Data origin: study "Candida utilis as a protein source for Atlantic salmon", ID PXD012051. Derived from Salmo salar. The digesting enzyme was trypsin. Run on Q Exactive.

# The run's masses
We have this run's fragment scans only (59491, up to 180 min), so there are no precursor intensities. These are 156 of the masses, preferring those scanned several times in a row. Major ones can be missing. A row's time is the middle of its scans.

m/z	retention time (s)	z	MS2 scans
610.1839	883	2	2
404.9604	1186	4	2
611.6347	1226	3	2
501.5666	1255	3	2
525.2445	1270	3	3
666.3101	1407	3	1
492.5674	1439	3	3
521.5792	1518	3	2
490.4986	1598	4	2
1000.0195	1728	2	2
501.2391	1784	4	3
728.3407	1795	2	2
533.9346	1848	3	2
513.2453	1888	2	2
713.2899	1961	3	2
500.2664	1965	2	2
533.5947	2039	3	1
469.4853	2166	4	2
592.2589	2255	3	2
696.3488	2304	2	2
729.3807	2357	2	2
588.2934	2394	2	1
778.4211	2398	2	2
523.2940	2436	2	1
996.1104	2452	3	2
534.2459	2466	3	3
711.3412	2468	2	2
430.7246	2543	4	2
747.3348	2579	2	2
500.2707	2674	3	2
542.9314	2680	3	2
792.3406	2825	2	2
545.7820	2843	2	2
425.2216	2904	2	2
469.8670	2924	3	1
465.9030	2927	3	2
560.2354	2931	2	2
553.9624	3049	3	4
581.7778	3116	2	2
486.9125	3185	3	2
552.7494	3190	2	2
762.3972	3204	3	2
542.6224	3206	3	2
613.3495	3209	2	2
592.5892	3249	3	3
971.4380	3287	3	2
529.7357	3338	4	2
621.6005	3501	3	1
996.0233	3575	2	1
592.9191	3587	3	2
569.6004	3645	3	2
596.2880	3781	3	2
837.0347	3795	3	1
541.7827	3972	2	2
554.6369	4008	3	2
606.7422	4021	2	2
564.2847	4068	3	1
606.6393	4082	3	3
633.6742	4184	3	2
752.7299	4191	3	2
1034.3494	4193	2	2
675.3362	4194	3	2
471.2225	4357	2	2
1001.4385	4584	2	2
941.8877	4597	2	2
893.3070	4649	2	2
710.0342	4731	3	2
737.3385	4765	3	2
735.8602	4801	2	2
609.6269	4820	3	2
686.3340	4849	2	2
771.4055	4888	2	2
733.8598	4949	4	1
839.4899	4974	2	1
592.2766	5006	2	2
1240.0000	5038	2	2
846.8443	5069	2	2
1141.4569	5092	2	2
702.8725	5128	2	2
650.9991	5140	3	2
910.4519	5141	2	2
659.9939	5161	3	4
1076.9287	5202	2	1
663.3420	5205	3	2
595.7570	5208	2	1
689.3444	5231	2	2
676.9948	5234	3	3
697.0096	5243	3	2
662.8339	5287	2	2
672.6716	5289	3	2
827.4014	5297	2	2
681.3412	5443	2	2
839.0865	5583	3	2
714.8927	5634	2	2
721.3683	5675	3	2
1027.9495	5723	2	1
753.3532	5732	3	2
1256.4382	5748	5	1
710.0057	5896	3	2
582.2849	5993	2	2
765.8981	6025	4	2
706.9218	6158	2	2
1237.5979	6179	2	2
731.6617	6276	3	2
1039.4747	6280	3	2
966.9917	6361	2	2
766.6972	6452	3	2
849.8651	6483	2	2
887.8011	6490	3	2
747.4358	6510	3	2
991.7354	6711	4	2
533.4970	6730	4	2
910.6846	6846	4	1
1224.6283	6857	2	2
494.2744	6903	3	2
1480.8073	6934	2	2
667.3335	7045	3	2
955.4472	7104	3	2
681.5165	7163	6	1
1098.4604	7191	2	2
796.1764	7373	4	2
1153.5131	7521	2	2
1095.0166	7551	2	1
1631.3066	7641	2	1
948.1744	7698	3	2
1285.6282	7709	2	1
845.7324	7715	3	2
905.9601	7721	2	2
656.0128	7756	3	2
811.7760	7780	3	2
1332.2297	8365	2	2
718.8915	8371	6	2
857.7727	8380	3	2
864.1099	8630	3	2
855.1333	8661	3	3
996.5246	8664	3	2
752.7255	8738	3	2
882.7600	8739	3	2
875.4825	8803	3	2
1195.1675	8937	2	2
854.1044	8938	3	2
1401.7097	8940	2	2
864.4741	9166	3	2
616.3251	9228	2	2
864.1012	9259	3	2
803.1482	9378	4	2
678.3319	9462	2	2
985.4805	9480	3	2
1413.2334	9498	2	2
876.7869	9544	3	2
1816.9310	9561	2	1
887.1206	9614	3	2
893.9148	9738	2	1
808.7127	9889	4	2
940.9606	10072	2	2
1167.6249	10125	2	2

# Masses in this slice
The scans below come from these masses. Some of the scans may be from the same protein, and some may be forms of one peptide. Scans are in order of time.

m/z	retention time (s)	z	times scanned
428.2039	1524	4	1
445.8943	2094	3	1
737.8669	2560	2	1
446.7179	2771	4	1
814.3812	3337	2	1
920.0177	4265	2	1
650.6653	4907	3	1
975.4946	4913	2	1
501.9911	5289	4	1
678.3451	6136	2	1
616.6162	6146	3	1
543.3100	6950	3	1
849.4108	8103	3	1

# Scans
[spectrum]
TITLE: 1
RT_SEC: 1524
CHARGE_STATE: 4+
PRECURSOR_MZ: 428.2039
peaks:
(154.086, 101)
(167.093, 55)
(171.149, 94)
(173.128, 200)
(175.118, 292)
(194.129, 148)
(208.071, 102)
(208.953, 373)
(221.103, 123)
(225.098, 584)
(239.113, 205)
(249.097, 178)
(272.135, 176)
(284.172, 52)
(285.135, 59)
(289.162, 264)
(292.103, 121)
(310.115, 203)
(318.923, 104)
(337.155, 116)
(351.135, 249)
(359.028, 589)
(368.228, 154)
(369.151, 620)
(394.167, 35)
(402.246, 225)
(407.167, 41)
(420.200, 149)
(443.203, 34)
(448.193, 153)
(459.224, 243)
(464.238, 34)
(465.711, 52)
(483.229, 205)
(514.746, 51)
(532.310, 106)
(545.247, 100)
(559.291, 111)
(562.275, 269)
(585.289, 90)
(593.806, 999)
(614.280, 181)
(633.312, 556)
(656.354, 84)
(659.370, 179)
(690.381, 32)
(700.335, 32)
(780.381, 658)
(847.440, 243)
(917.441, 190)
Interpreted peaks: 175.118 [y1 +R]; 289.162 [y2 +N]; 402.246 [y3 +I]; 562.275 [y4 +C[+57.0215]]; 633.312 [y5 +A]; 780.381 [y6 +F]; 917.441 [y7 +H]; 459.224 [y7^2]; 225.098 [b2 +SH]; 369.151 [b4 +SG]; 465.711 [b9^2]; 272.135 [y2-NH3]; 545.247 [y4-NH3]; 614.280 [y10-NH3^2]; 448.193 [b5-H2O]; 285.135 [int(HF)]
Interpretation: SHSGPQAQHFAC[+57.0215]INR
Chance of being right: 0.99
From: Metalloproteinase inhibitor 2 (TIMP2, B5X8G7)

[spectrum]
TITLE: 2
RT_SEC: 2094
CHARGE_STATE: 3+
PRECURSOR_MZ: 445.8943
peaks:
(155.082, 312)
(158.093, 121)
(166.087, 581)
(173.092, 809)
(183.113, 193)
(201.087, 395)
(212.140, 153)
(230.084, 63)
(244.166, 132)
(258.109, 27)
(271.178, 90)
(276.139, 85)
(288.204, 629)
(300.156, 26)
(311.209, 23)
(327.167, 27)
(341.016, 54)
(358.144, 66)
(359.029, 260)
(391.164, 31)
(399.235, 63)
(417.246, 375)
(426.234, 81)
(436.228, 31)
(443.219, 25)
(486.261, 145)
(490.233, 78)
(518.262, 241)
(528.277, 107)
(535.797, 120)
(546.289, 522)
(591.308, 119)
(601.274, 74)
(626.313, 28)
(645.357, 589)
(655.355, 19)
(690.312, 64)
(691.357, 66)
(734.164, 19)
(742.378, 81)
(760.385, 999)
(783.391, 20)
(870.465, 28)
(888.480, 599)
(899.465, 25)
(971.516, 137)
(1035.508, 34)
Interpreted peaks: none made
Interpretation: no reliable match
Seems to contain ions of: AEVM[+15.9949]KDVEELR, 3+, precursor 445.56. Ions: 201.087 [b2]; 288.204 [y2]; 300.156 [b3]; 417.246 [y3]; 546.289 [y4]; 645.357 [y5]; 690.312 [b6]; 760.385 [y6]; 888.480 [y7]; 1035.508 [y8]

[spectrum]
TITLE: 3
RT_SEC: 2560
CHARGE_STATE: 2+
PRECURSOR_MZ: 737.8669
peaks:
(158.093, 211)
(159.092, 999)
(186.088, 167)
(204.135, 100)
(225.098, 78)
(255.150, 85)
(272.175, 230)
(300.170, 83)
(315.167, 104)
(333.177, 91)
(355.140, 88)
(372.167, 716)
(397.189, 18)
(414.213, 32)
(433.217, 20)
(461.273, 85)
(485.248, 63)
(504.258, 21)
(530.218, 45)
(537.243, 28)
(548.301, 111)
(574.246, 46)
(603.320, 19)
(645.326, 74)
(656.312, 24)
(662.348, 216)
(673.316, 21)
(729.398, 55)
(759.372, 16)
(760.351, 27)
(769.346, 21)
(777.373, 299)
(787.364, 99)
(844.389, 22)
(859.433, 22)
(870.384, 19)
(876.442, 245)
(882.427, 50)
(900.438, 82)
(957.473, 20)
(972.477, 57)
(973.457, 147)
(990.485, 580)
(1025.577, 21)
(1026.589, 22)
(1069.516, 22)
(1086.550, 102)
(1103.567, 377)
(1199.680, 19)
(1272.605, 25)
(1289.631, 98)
Interpreted peaks: 204.135 [y2 +GK]; 333.177 [y3 +E]; 461.273 [y4 +K]; 548.301 [y5 +S]; 662.348 [y6 +N]; 777.373 [y7 +D]; 876.442 [y8 +V]; 990.485 [y9 +N]; 1103.567 [y10 +L]; 645.326 [y11^2 +W]; 186.088 [b2 +NA]; 372.167 [b3 +W]; 485.248 [b4 +L]; 315.167 [y3-H2O]; 760.351 [y7-NH3]; 972.477 [y9-H2O]; 973.457 [y9-NH3]; 1086.550 [y10-NH3]; 355.140 [b3-NH3]; 158.093 [a2]; 272.175 [int(WL-CO)]; 300.170 [int(WL)]; 414.213 [int(WLN)]; 159.092 [W immonium]
Interpretation: NAWLNVDNSKEGK
Chance of being right: 0.99
From: Mannose-binding protein C (MBL2, B5XEZ1)

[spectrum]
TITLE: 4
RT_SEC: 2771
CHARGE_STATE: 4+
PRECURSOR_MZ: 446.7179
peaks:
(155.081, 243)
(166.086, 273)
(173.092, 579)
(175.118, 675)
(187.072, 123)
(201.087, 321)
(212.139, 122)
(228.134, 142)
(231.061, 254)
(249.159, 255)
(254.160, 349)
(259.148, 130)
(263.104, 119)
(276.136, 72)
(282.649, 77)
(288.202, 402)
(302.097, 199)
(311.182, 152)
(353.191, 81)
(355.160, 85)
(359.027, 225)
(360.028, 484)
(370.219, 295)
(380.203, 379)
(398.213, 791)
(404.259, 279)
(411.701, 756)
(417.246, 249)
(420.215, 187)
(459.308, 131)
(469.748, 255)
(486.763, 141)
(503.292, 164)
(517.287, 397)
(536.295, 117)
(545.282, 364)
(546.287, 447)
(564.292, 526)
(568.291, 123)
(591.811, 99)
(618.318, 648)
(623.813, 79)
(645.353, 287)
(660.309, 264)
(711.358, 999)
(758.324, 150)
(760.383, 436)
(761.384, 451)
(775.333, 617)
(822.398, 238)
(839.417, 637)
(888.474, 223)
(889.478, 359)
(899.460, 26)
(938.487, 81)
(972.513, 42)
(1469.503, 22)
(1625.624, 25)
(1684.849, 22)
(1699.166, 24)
Interpreted peaks: 175.118 [y1 +R]; 404.259 [y3 +TK]; 564.292 [y4 +C[+57.0215]]; 282.649 [y4^2]; 711.358 [y5 +F]; 839.417 [y6 +Q]; 420.215 [y6^2]; 938.487 [y7 +V]; 469.748 [y7^2]; 254.160 [b2 +RP]; 311.182 [b3 +G]; 398.213 [b4 +S]; 545.282 [b5 +F]; 660.309 [b6 +D]; 775.333 [b7 +D]; 822.398 [y6-NH3]; 411.701 [y6-NH3^2]; 380.203 [b4-H2O]; 370.219 [a4]; 517.287 [a5]; 155.081 [int(PG)]; 187.072 [int(DA)]; 228.134 [int(VQ)]; 231.061 [int(DD)]; 263.104 [int(FD)]; 276.136 [int(QF)]; 302.097 [int(DDA)]
Interpretation: RPGSFDDAVQFC[+57.0215]TKR
Chance of being right: 0.99
From: Mannose-binding protein C (MBL2, B5XEZ1)
Probable co-eluting peptide: AEVM[+15.9949]KDVEELR, 3+, precursor 445.56. Ions: 201.087 [b2]; 288.202 [y2]; 417.246 [y3]; 546.287 [y4]; 645.353 [y5]; 760.383 [y6]; 888.474 [y7]

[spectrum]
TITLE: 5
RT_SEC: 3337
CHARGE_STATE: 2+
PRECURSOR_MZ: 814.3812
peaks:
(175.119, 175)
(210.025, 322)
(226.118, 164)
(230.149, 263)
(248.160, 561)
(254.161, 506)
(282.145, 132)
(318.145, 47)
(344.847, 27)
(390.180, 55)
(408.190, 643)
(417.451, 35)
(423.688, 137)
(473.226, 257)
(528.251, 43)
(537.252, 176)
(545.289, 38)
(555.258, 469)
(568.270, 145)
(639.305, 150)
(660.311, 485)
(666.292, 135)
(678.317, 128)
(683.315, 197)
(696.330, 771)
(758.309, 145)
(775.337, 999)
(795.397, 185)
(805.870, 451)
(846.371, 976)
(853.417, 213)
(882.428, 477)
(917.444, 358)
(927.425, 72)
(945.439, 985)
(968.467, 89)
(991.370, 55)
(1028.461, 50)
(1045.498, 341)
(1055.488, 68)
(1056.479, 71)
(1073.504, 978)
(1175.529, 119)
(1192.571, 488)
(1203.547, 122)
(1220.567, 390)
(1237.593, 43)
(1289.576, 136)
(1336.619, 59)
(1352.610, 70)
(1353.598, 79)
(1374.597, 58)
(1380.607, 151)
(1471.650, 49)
Against scan 4, the neutral mass is about 156.09 Da lighter. The peaks in common include that scan's b2, b5, b6 and b7. Moved by the same mass: that scan's y3 to 248.160 (y2 here), y4 to 408.190 (y3 here), y5 to 555.258 (y4 here), y6 to 683.315 (y5 here).
Interpreted peaks: 248.160 [y2 +TK]; 408.190 [y3 +C[+57.0215]]; 555.258 [y4 +F]; 683.315 [y5 +Q]; 853.417 [y7 +AV]; 1374.597 [y12]; 1471.650 [y13 +P]; 254.161 [b2 +RP]; 545.289 [b5 +GSF]; 660.311 [b6 +D]; 775.337 [b7 +D]; 846.371 [b8 +A]; 423.688 [b8^2]; 945.439 [b9 +V]; 473.226 [b9^2]; 1073.504 [b10 +Q]; 537.252 [b10^2]; 1220.567 [b11 +F]; 1380.607 [b12 +C[+57.0215]]; 230.149 [y2-H2O]; 390.180 [y3-H2O]; 666.292 [y5-NH3]; 528.251 [b5-NH3]; 758.309 [b7-NH3]; 927.425 [b9-H2O]; 1055.488 [b10-H2O]; 1056.479 [b10-NH3]; 1203.547 [b11-NH3]; 917.444 [a9]; 1045.498 [a10]; 1192.571 [a11]; 1352.610 [a12]; 805.870 [prec-NH3^2]
Interpretation: RPGSFDDAVQFC[+57.0215]TK
Chance of being right: 0.99
From: Mannose-binding protein C (MBL2, B5XEZ1)

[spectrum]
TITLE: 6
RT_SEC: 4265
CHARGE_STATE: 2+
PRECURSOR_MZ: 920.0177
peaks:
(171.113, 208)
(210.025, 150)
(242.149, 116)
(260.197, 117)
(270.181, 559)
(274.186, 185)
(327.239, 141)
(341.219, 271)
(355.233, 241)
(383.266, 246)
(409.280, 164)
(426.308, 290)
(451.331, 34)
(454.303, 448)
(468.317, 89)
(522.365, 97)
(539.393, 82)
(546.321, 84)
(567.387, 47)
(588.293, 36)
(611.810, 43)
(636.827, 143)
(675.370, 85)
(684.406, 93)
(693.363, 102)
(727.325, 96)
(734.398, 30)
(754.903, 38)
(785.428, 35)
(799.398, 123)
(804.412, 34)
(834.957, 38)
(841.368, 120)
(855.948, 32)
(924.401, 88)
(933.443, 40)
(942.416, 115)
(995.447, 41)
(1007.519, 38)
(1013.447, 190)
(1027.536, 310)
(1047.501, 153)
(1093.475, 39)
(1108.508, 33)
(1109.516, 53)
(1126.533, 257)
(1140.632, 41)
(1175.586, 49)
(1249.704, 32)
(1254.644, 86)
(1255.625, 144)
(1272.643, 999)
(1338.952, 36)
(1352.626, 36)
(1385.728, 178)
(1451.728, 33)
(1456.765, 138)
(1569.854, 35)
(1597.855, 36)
Interpreted peaks: 260.197 [y2 +LK]; 546.321 [y5 +NTA]; 675.370 [y6 +E]; 804.412 [y7 +E]; 933.443 [y8 +E]; 1047.501 [y9 +N]; 1175.586 [y10 +K]; 588.293 [y10^2]; 1272.643 [y11 +P]; 636.827 [y11^2]; 1385.728 [y12 +L]; 693.363 [y12^2]; 1456.765 [y13 +A]; 1569.854 [y14 +L]; 785.428 [y14^2]; 834.957 [y15^2 +V]; 171.113 [b2 +GL]; 270.181 [b3 +V]; 383.266 [b4 +L]; 454.303 [b5 +A]; 567.387 [b6 +L]; 754.903 [b14^2]; 1254.644 [y11-H2O]; 1255.625 [y11-NH3]; 426.308 [a5]; 539.393 [a6]; 727.325 [int(PKNEEE)]
Interpretation: GLVLALPKNEEENTALK
Chance of being right: 0.99
From: Mannose-binding protein C (MBL2, B5XEZ1)

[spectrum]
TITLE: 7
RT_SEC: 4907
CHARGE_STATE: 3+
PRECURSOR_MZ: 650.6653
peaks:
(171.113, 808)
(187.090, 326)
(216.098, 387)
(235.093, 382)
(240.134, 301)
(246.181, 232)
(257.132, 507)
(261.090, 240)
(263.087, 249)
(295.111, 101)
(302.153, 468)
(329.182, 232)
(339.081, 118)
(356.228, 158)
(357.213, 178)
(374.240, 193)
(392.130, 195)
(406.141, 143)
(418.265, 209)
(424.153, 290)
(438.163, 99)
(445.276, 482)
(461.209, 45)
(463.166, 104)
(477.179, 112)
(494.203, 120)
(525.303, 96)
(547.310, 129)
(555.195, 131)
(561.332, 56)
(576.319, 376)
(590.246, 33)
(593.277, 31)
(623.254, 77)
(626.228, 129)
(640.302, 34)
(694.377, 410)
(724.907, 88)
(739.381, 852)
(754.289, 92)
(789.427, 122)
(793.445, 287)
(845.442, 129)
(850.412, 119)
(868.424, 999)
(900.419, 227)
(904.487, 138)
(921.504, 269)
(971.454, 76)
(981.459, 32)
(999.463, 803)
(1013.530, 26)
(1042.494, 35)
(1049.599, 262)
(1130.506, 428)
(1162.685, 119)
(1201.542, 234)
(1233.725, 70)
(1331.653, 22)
Interpreted peaks: 418.265 [y4]; 547.310 [y5 +E]; 694.377 [y6 +F]; 793.445 [y7 +V]; 921.504 [y8 +Q]; 1049.599 [y9 +K]; 525.303 [y9^2]; 1162.685 [y10 +L]; 1233.725 [y11 +A]; 724.907 [y13^2 +NT]; 789.427 [y14^2 +E]; 904.487 [y8-NH3]; 845.442 [y15-NH3^2]; 216.098 [a2]
Interpretation: NEEENTALKQVFEGTLK
Chance of being right: 0.99
From: Mannose-binding protein C (MBL2, B5XEZ1)
Probable co-eluting peptide: VAMMEYMAQVK, 2+, precursor 650.81. Ions: 171.113 [b2]; 246.181 [y2]; 302.153 [b3]; 374.240 [y3]; 445.276 [y4]; 576.319 [y5]; 739.381 [y6]; 868.424 [y7]; 999.463 [y8]; 1130.506 [y9]; 1201.542 [y10]

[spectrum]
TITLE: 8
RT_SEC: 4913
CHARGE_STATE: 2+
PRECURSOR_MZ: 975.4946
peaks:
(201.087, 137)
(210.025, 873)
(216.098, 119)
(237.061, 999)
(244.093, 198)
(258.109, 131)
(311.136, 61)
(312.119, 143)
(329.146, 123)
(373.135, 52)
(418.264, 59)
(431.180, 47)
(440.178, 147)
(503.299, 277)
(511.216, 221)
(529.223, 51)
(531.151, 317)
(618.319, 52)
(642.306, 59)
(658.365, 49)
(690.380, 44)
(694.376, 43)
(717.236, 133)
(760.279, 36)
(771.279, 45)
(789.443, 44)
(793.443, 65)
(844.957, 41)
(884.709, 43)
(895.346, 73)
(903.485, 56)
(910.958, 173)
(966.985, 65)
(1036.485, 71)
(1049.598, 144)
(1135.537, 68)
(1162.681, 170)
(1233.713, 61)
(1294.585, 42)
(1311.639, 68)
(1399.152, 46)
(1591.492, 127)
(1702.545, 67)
Same neutral mass as scan 7, at another charge and at about the same time. Shared peaks include that scan's y4, y6, y7, y9, y10 and y11.
Interpreted peaks: 418.264 [y4]; 694.376 [y6 +FE]; 793.443 [y7 +V]; 1049.598 [y9 +KQ]; 1162.681 [y10 +L]; 1233.713 [y11 +A]; 244.093 [b2 +NE]; 373.135 [b3 +E]; 903.485 [y8-H2O]; 771.279 [b7-NH3]; 216.098 [a2]; 966.985 [prec-NH3^2]
Interpretation: NEEENTALKQVFEGTLK
Chance of being right: 0.99
From: Mannose-binding protein C (MBL2, B5XEZ1)

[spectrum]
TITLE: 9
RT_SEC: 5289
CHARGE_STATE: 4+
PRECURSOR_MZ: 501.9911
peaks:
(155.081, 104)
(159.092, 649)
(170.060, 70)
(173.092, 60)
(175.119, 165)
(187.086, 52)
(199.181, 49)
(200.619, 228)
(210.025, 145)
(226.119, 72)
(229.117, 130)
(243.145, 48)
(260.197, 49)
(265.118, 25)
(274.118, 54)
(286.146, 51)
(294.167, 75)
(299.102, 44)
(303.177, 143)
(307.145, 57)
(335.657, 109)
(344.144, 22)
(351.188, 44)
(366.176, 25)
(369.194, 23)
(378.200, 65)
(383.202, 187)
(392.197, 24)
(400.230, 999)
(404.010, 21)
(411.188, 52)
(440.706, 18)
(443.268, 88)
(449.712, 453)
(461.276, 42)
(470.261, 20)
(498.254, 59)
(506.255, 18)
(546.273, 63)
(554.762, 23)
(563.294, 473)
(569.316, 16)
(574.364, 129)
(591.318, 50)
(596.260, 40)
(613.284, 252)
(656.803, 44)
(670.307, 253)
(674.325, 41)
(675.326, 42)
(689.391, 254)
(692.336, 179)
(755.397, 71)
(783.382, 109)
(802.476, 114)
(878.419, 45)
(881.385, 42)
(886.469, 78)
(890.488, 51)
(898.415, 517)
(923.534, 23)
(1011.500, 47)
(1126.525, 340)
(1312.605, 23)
Interpreted peaks: 175.119 [y1 +R]; 303.177 [y3 +GA]; 400.230 [y4 +P]; 200.619 [y4^2]; 563.294 [y5 +Y]; 692.336 [y6 +E]; 878.419 [y7 +W]; 294.167 [b2 +RH]; 351.188 [b3 +G]; 498.254 [b4 +F]; 613.284 [b5 +D]; 307.145 [b5^2]; 670.307 [b6 +G]; 335.657 [b6^2]; 783.382 [b7 +L]; 392.197 [b7^2]; 898.415 [b8 +D]; 449.712 [b8^2]; 1011.500 [b9 +L]; 506.255 [b9^2]; 1126.525 [b10 +D]; 1312.605 [b11 +W]; 656.803 [b11^2]; 383.202 [y4-NH3]; 674.325 [y6-H2O]; 596.260 [b5-NH3]; 881.385 [b8-NH3]; 440.706 [b8-H2O^2]; 554.762 [b10-H2O^2]; 470.261 [a4]; 755.397 [a7]; 155.081 [int(PG)]; 226.119 [int(PGA)]; 229.117 [int(LD)]; 344.144 [int(DLD)]; 159.092 [W immonium]; 675.326 [y6-H2O 13C]
Interpretation: RHGFDGLDLDWEYPGAR isolated at M+1
Chance of being right: 0.99
From: chitinase (LOC106577510, A0A1S3N6L1)

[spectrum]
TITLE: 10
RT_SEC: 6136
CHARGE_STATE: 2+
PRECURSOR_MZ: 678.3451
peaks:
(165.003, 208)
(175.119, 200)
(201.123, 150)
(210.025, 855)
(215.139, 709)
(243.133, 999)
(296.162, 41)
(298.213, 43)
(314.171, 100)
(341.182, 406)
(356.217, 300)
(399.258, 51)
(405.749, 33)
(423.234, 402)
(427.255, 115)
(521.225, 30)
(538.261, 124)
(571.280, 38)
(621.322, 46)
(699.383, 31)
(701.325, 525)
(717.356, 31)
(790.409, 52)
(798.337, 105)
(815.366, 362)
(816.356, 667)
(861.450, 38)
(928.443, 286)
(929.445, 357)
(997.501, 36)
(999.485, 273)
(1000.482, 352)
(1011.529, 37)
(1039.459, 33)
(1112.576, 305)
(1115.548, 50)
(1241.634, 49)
Interpreted peaks: 175.119 [y1 +R]; 423.234 [y3 +FT]; 538.261 [y4 +D]; 701.325 [y5 +Y]; 815.366 [y6 +N]; 928.443 [y7 +I]; 999.485 [y8 +A]; 1112.576 [y9 +L]; 243.133 [b2 +LE]; 356.217 [b3 +L]; 427.255 [b4 +A]; 798.337 [y6-NH3]; 215.139 [a2]; 399.258 [a4]; 296.162 [int(ELA-H2O)]; 298.213 [int(LAI)]; 314.171 [int(ELA)]; 929.445 [y7 13C]; 1000.482 [y8 13C]
Interpretation: LELAINYDFTR isolated at M+1
Chance of being right: 0.55
Other possibilities: LELAIN[+0.9840]YDFTR, probability 0.30
The 1 Da shift has two readings: isotope or deamidation.
From: Mannose-binding protein C (MBL2, B5XEZ1)

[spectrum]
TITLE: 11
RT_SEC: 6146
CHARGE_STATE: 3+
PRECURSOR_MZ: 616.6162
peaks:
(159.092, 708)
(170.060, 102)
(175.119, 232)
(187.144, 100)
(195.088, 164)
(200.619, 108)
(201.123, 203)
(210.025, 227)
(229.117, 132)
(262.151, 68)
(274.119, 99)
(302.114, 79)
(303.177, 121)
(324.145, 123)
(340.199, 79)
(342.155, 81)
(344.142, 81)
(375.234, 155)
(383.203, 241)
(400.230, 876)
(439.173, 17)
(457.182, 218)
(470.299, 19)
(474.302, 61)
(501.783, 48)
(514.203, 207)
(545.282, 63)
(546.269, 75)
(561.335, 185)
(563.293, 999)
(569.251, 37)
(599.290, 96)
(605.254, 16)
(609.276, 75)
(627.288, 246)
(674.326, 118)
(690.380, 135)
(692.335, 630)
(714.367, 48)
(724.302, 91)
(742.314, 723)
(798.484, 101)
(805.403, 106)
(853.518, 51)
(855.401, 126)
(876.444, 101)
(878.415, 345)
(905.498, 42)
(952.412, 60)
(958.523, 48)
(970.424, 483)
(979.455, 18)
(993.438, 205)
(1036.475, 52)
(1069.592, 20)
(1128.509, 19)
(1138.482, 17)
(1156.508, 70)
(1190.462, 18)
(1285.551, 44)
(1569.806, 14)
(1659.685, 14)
Interpreted peaks: 175.119 [y1 +R]; 303.177 [y3 +GA]; 400.230 [y4 +P]; 200.619 [y4^2]; 563.293 [y5 +Y]; 692.335 [y6 +E]; 878.415 [y7 +W]; 993.438 [y8 +D]; 195.088 [b2 +HG]; 342.155 [b3 +F]; 457.182 [b4 +D]; 514.203 [b5 +G]; 627.288 [b6 +L]; 742.314 [b7 +D]; 855.401 [b8 +L]; 970.424 [b9 +D]; 1156.508 [b10 +W]; 1285.551 [b11 +E]; 383.203 [y4-NH3]; 546.269 [y5-NH3]; 674.326 [y6-H2O]; 324.145 [b3-H2O]; 439.173 [b4-H2O]; 609.276 [b6-H2O]; 724.302 [b7-H2O]; 952.412 [b9-H2O]; 599.290 [a6]; 1128.509 [a10]; 201.123 [int(LD-CO)]; 229.117 [int(LD)]; 274.119 [int(DW-CO)]; 302.114 [int(DW)]; 344.142 [int(DLD)]; 159.092 [W immonium]
Interpretation: HGFDGLDLDWEYPGAR
Chance of being right: 0.99
From: chitinase (LOC106577510, A0A1S3N6L1)

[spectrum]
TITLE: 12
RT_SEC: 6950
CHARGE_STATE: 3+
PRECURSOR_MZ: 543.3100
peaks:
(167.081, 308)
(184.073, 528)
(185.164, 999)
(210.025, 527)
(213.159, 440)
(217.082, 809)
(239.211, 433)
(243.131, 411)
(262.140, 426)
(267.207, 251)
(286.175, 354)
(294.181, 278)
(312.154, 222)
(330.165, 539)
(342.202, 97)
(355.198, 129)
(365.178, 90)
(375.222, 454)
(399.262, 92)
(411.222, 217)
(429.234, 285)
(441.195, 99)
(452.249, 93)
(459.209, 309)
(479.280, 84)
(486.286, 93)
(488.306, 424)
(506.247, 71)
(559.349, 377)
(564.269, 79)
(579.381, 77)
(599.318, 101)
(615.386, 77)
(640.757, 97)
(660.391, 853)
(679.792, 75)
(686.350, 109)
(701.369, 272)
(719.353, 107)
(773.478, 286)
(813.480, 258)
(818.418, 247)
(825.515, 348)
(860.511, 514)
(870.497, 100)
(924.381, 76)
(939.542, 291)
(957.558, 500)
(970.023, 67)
Interpreted peaks: 262.140 [y2 +DK]; 375.222 [y3 +L]; 488.306 [y4 +L]; 559.349 [y5 +A]; 660.391 [y6 +T]; 773.478 [y7 +L]; 860.511 [y8 +S]; 957.558 [y9 +P]; 479.280 [y9^2]; 213.159 [b2 +VI]; 429.234 [b4 +SE]; 939.542 [y9-H2O]; 411.222 [b4-H2O]; 185.164 [a2]; 217.082 [int(SE)]; 243.131 [int(EL)]; 286.175 [int(LTA)]; 312.154 [int(ISE-H2O)]; 330.165 [int(ISE)]; 342.202 [int(LLD)]; 399.262 [int(LTAL)]; 459.209 [int(SELE)]
Interpretation: VISELEPSLTALLDK
Chance of being right: 0.99
From: Cholesteryl ester transfer protein (LOC106560849, A0A1S3KM58)

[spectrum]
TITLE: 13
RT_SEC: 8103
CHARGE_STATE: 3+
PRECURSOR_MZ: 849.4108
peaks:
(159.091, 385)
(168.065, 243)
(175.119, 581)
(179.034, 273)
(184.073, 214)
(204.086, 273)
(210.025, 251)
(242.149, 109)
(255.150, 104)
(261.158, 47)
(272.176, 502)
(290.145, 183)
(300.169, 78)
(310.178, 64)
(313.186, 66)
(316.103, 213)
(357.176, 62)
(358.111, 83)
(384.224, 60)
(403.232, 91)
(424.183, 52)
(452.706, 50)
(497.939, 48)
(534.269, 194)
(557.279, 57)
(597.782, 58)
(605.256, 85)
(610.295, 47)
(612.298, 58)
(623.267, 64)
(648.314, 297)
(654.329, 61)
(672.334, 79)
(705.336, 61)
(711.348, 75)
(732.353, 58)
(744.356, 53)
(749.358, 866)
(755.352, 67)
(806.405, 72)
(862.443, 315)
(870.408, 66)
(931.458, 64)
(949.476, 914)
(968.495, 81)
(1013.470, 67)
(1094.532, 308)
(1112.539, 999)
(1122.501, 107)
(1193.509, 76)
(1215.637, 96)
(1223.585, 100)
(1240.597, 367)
Interpreted peaks: 175.119 [y1 +R]; 290.145 [y2 +D]; 403.232 [y3 +I]; 534.269 [y4 +M]; 648.314 [y5 +N]; 749.358 [y6 +T]; 862.443 [y7 +L]; 949.476 [y8 +S]; 1112.539 [y9 +Y]; 1240.597 [y10 +Q]; 300.169 [b2 +WL]; 672.334 [b6]; 1122.501 [b10]; 931.458 [y8-H2O]; 1094.532 [y9-H2O]; 654.329 [b6-H2O]; 272.176 [a2]; 242.149 [int(LQ)]; 313.186 [int(ALQ)]; 159.091 [W immonium]
Interpretation: WLAEATYTGEALQYSLTNMIDR
Chance of being right: 0.99
From: Collagen alpha-1(VI) chain (col6a1, A0ABM3EGZ3)

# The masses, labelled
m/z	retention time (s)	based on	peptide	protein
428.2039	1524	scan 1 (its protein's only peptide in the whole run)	SHSGPQAQHFAC[+57.0215]INR	TIMP2 (rests on one peptide)
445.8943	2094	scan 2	no label	-
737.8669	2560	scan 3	NAWLNVDNSKEGK	MBL2
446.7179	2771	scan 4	RPGSFDDAVQFC[+57.0215]TKR	MBL2
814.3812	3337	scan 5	RPGSFDDAVQFC[+57.0215]TK	MBL2
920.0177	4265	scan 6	GLVLALPKNEEENTALK	MBL2
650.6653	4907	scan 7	NEEENTALKQVFEGTLK	MBL2
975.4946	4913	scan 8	NEEENTALKQVFEGTLK	MBL2
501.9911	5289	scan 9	RHGFDGLDLDWEYPGAR isolated at M+1	chitinase (A0A1S3N6L1)
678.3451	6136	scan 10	LELAINYDFTR isolated at M+1 (uncertain)	MBL2
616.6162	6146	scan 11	HGFDGLDLDWEYPGAR	chitinase (A0A1S3N6L1)
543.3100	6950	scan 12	VISELEPSLTALLDK	Cholesteryl ester transfer protein (A0A1S3KM58)
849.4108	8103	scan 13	WLAEATYTGEALQYSLTNMIDR	col6a1

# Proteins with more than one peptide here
- Scans 3, 4, 5, 6, 7, 8 and 10: 6 peptides of Mannose-binding protein C (MBL2, B5XEZ1). These scans cover residues 112-122 and 134-186 of its 240 residues.
- Scans 9 and 11: 2 peptides of chitinase (LOC106577510, A0A1S3N6L1). These scans cover residues 129-145 of its 471 residues.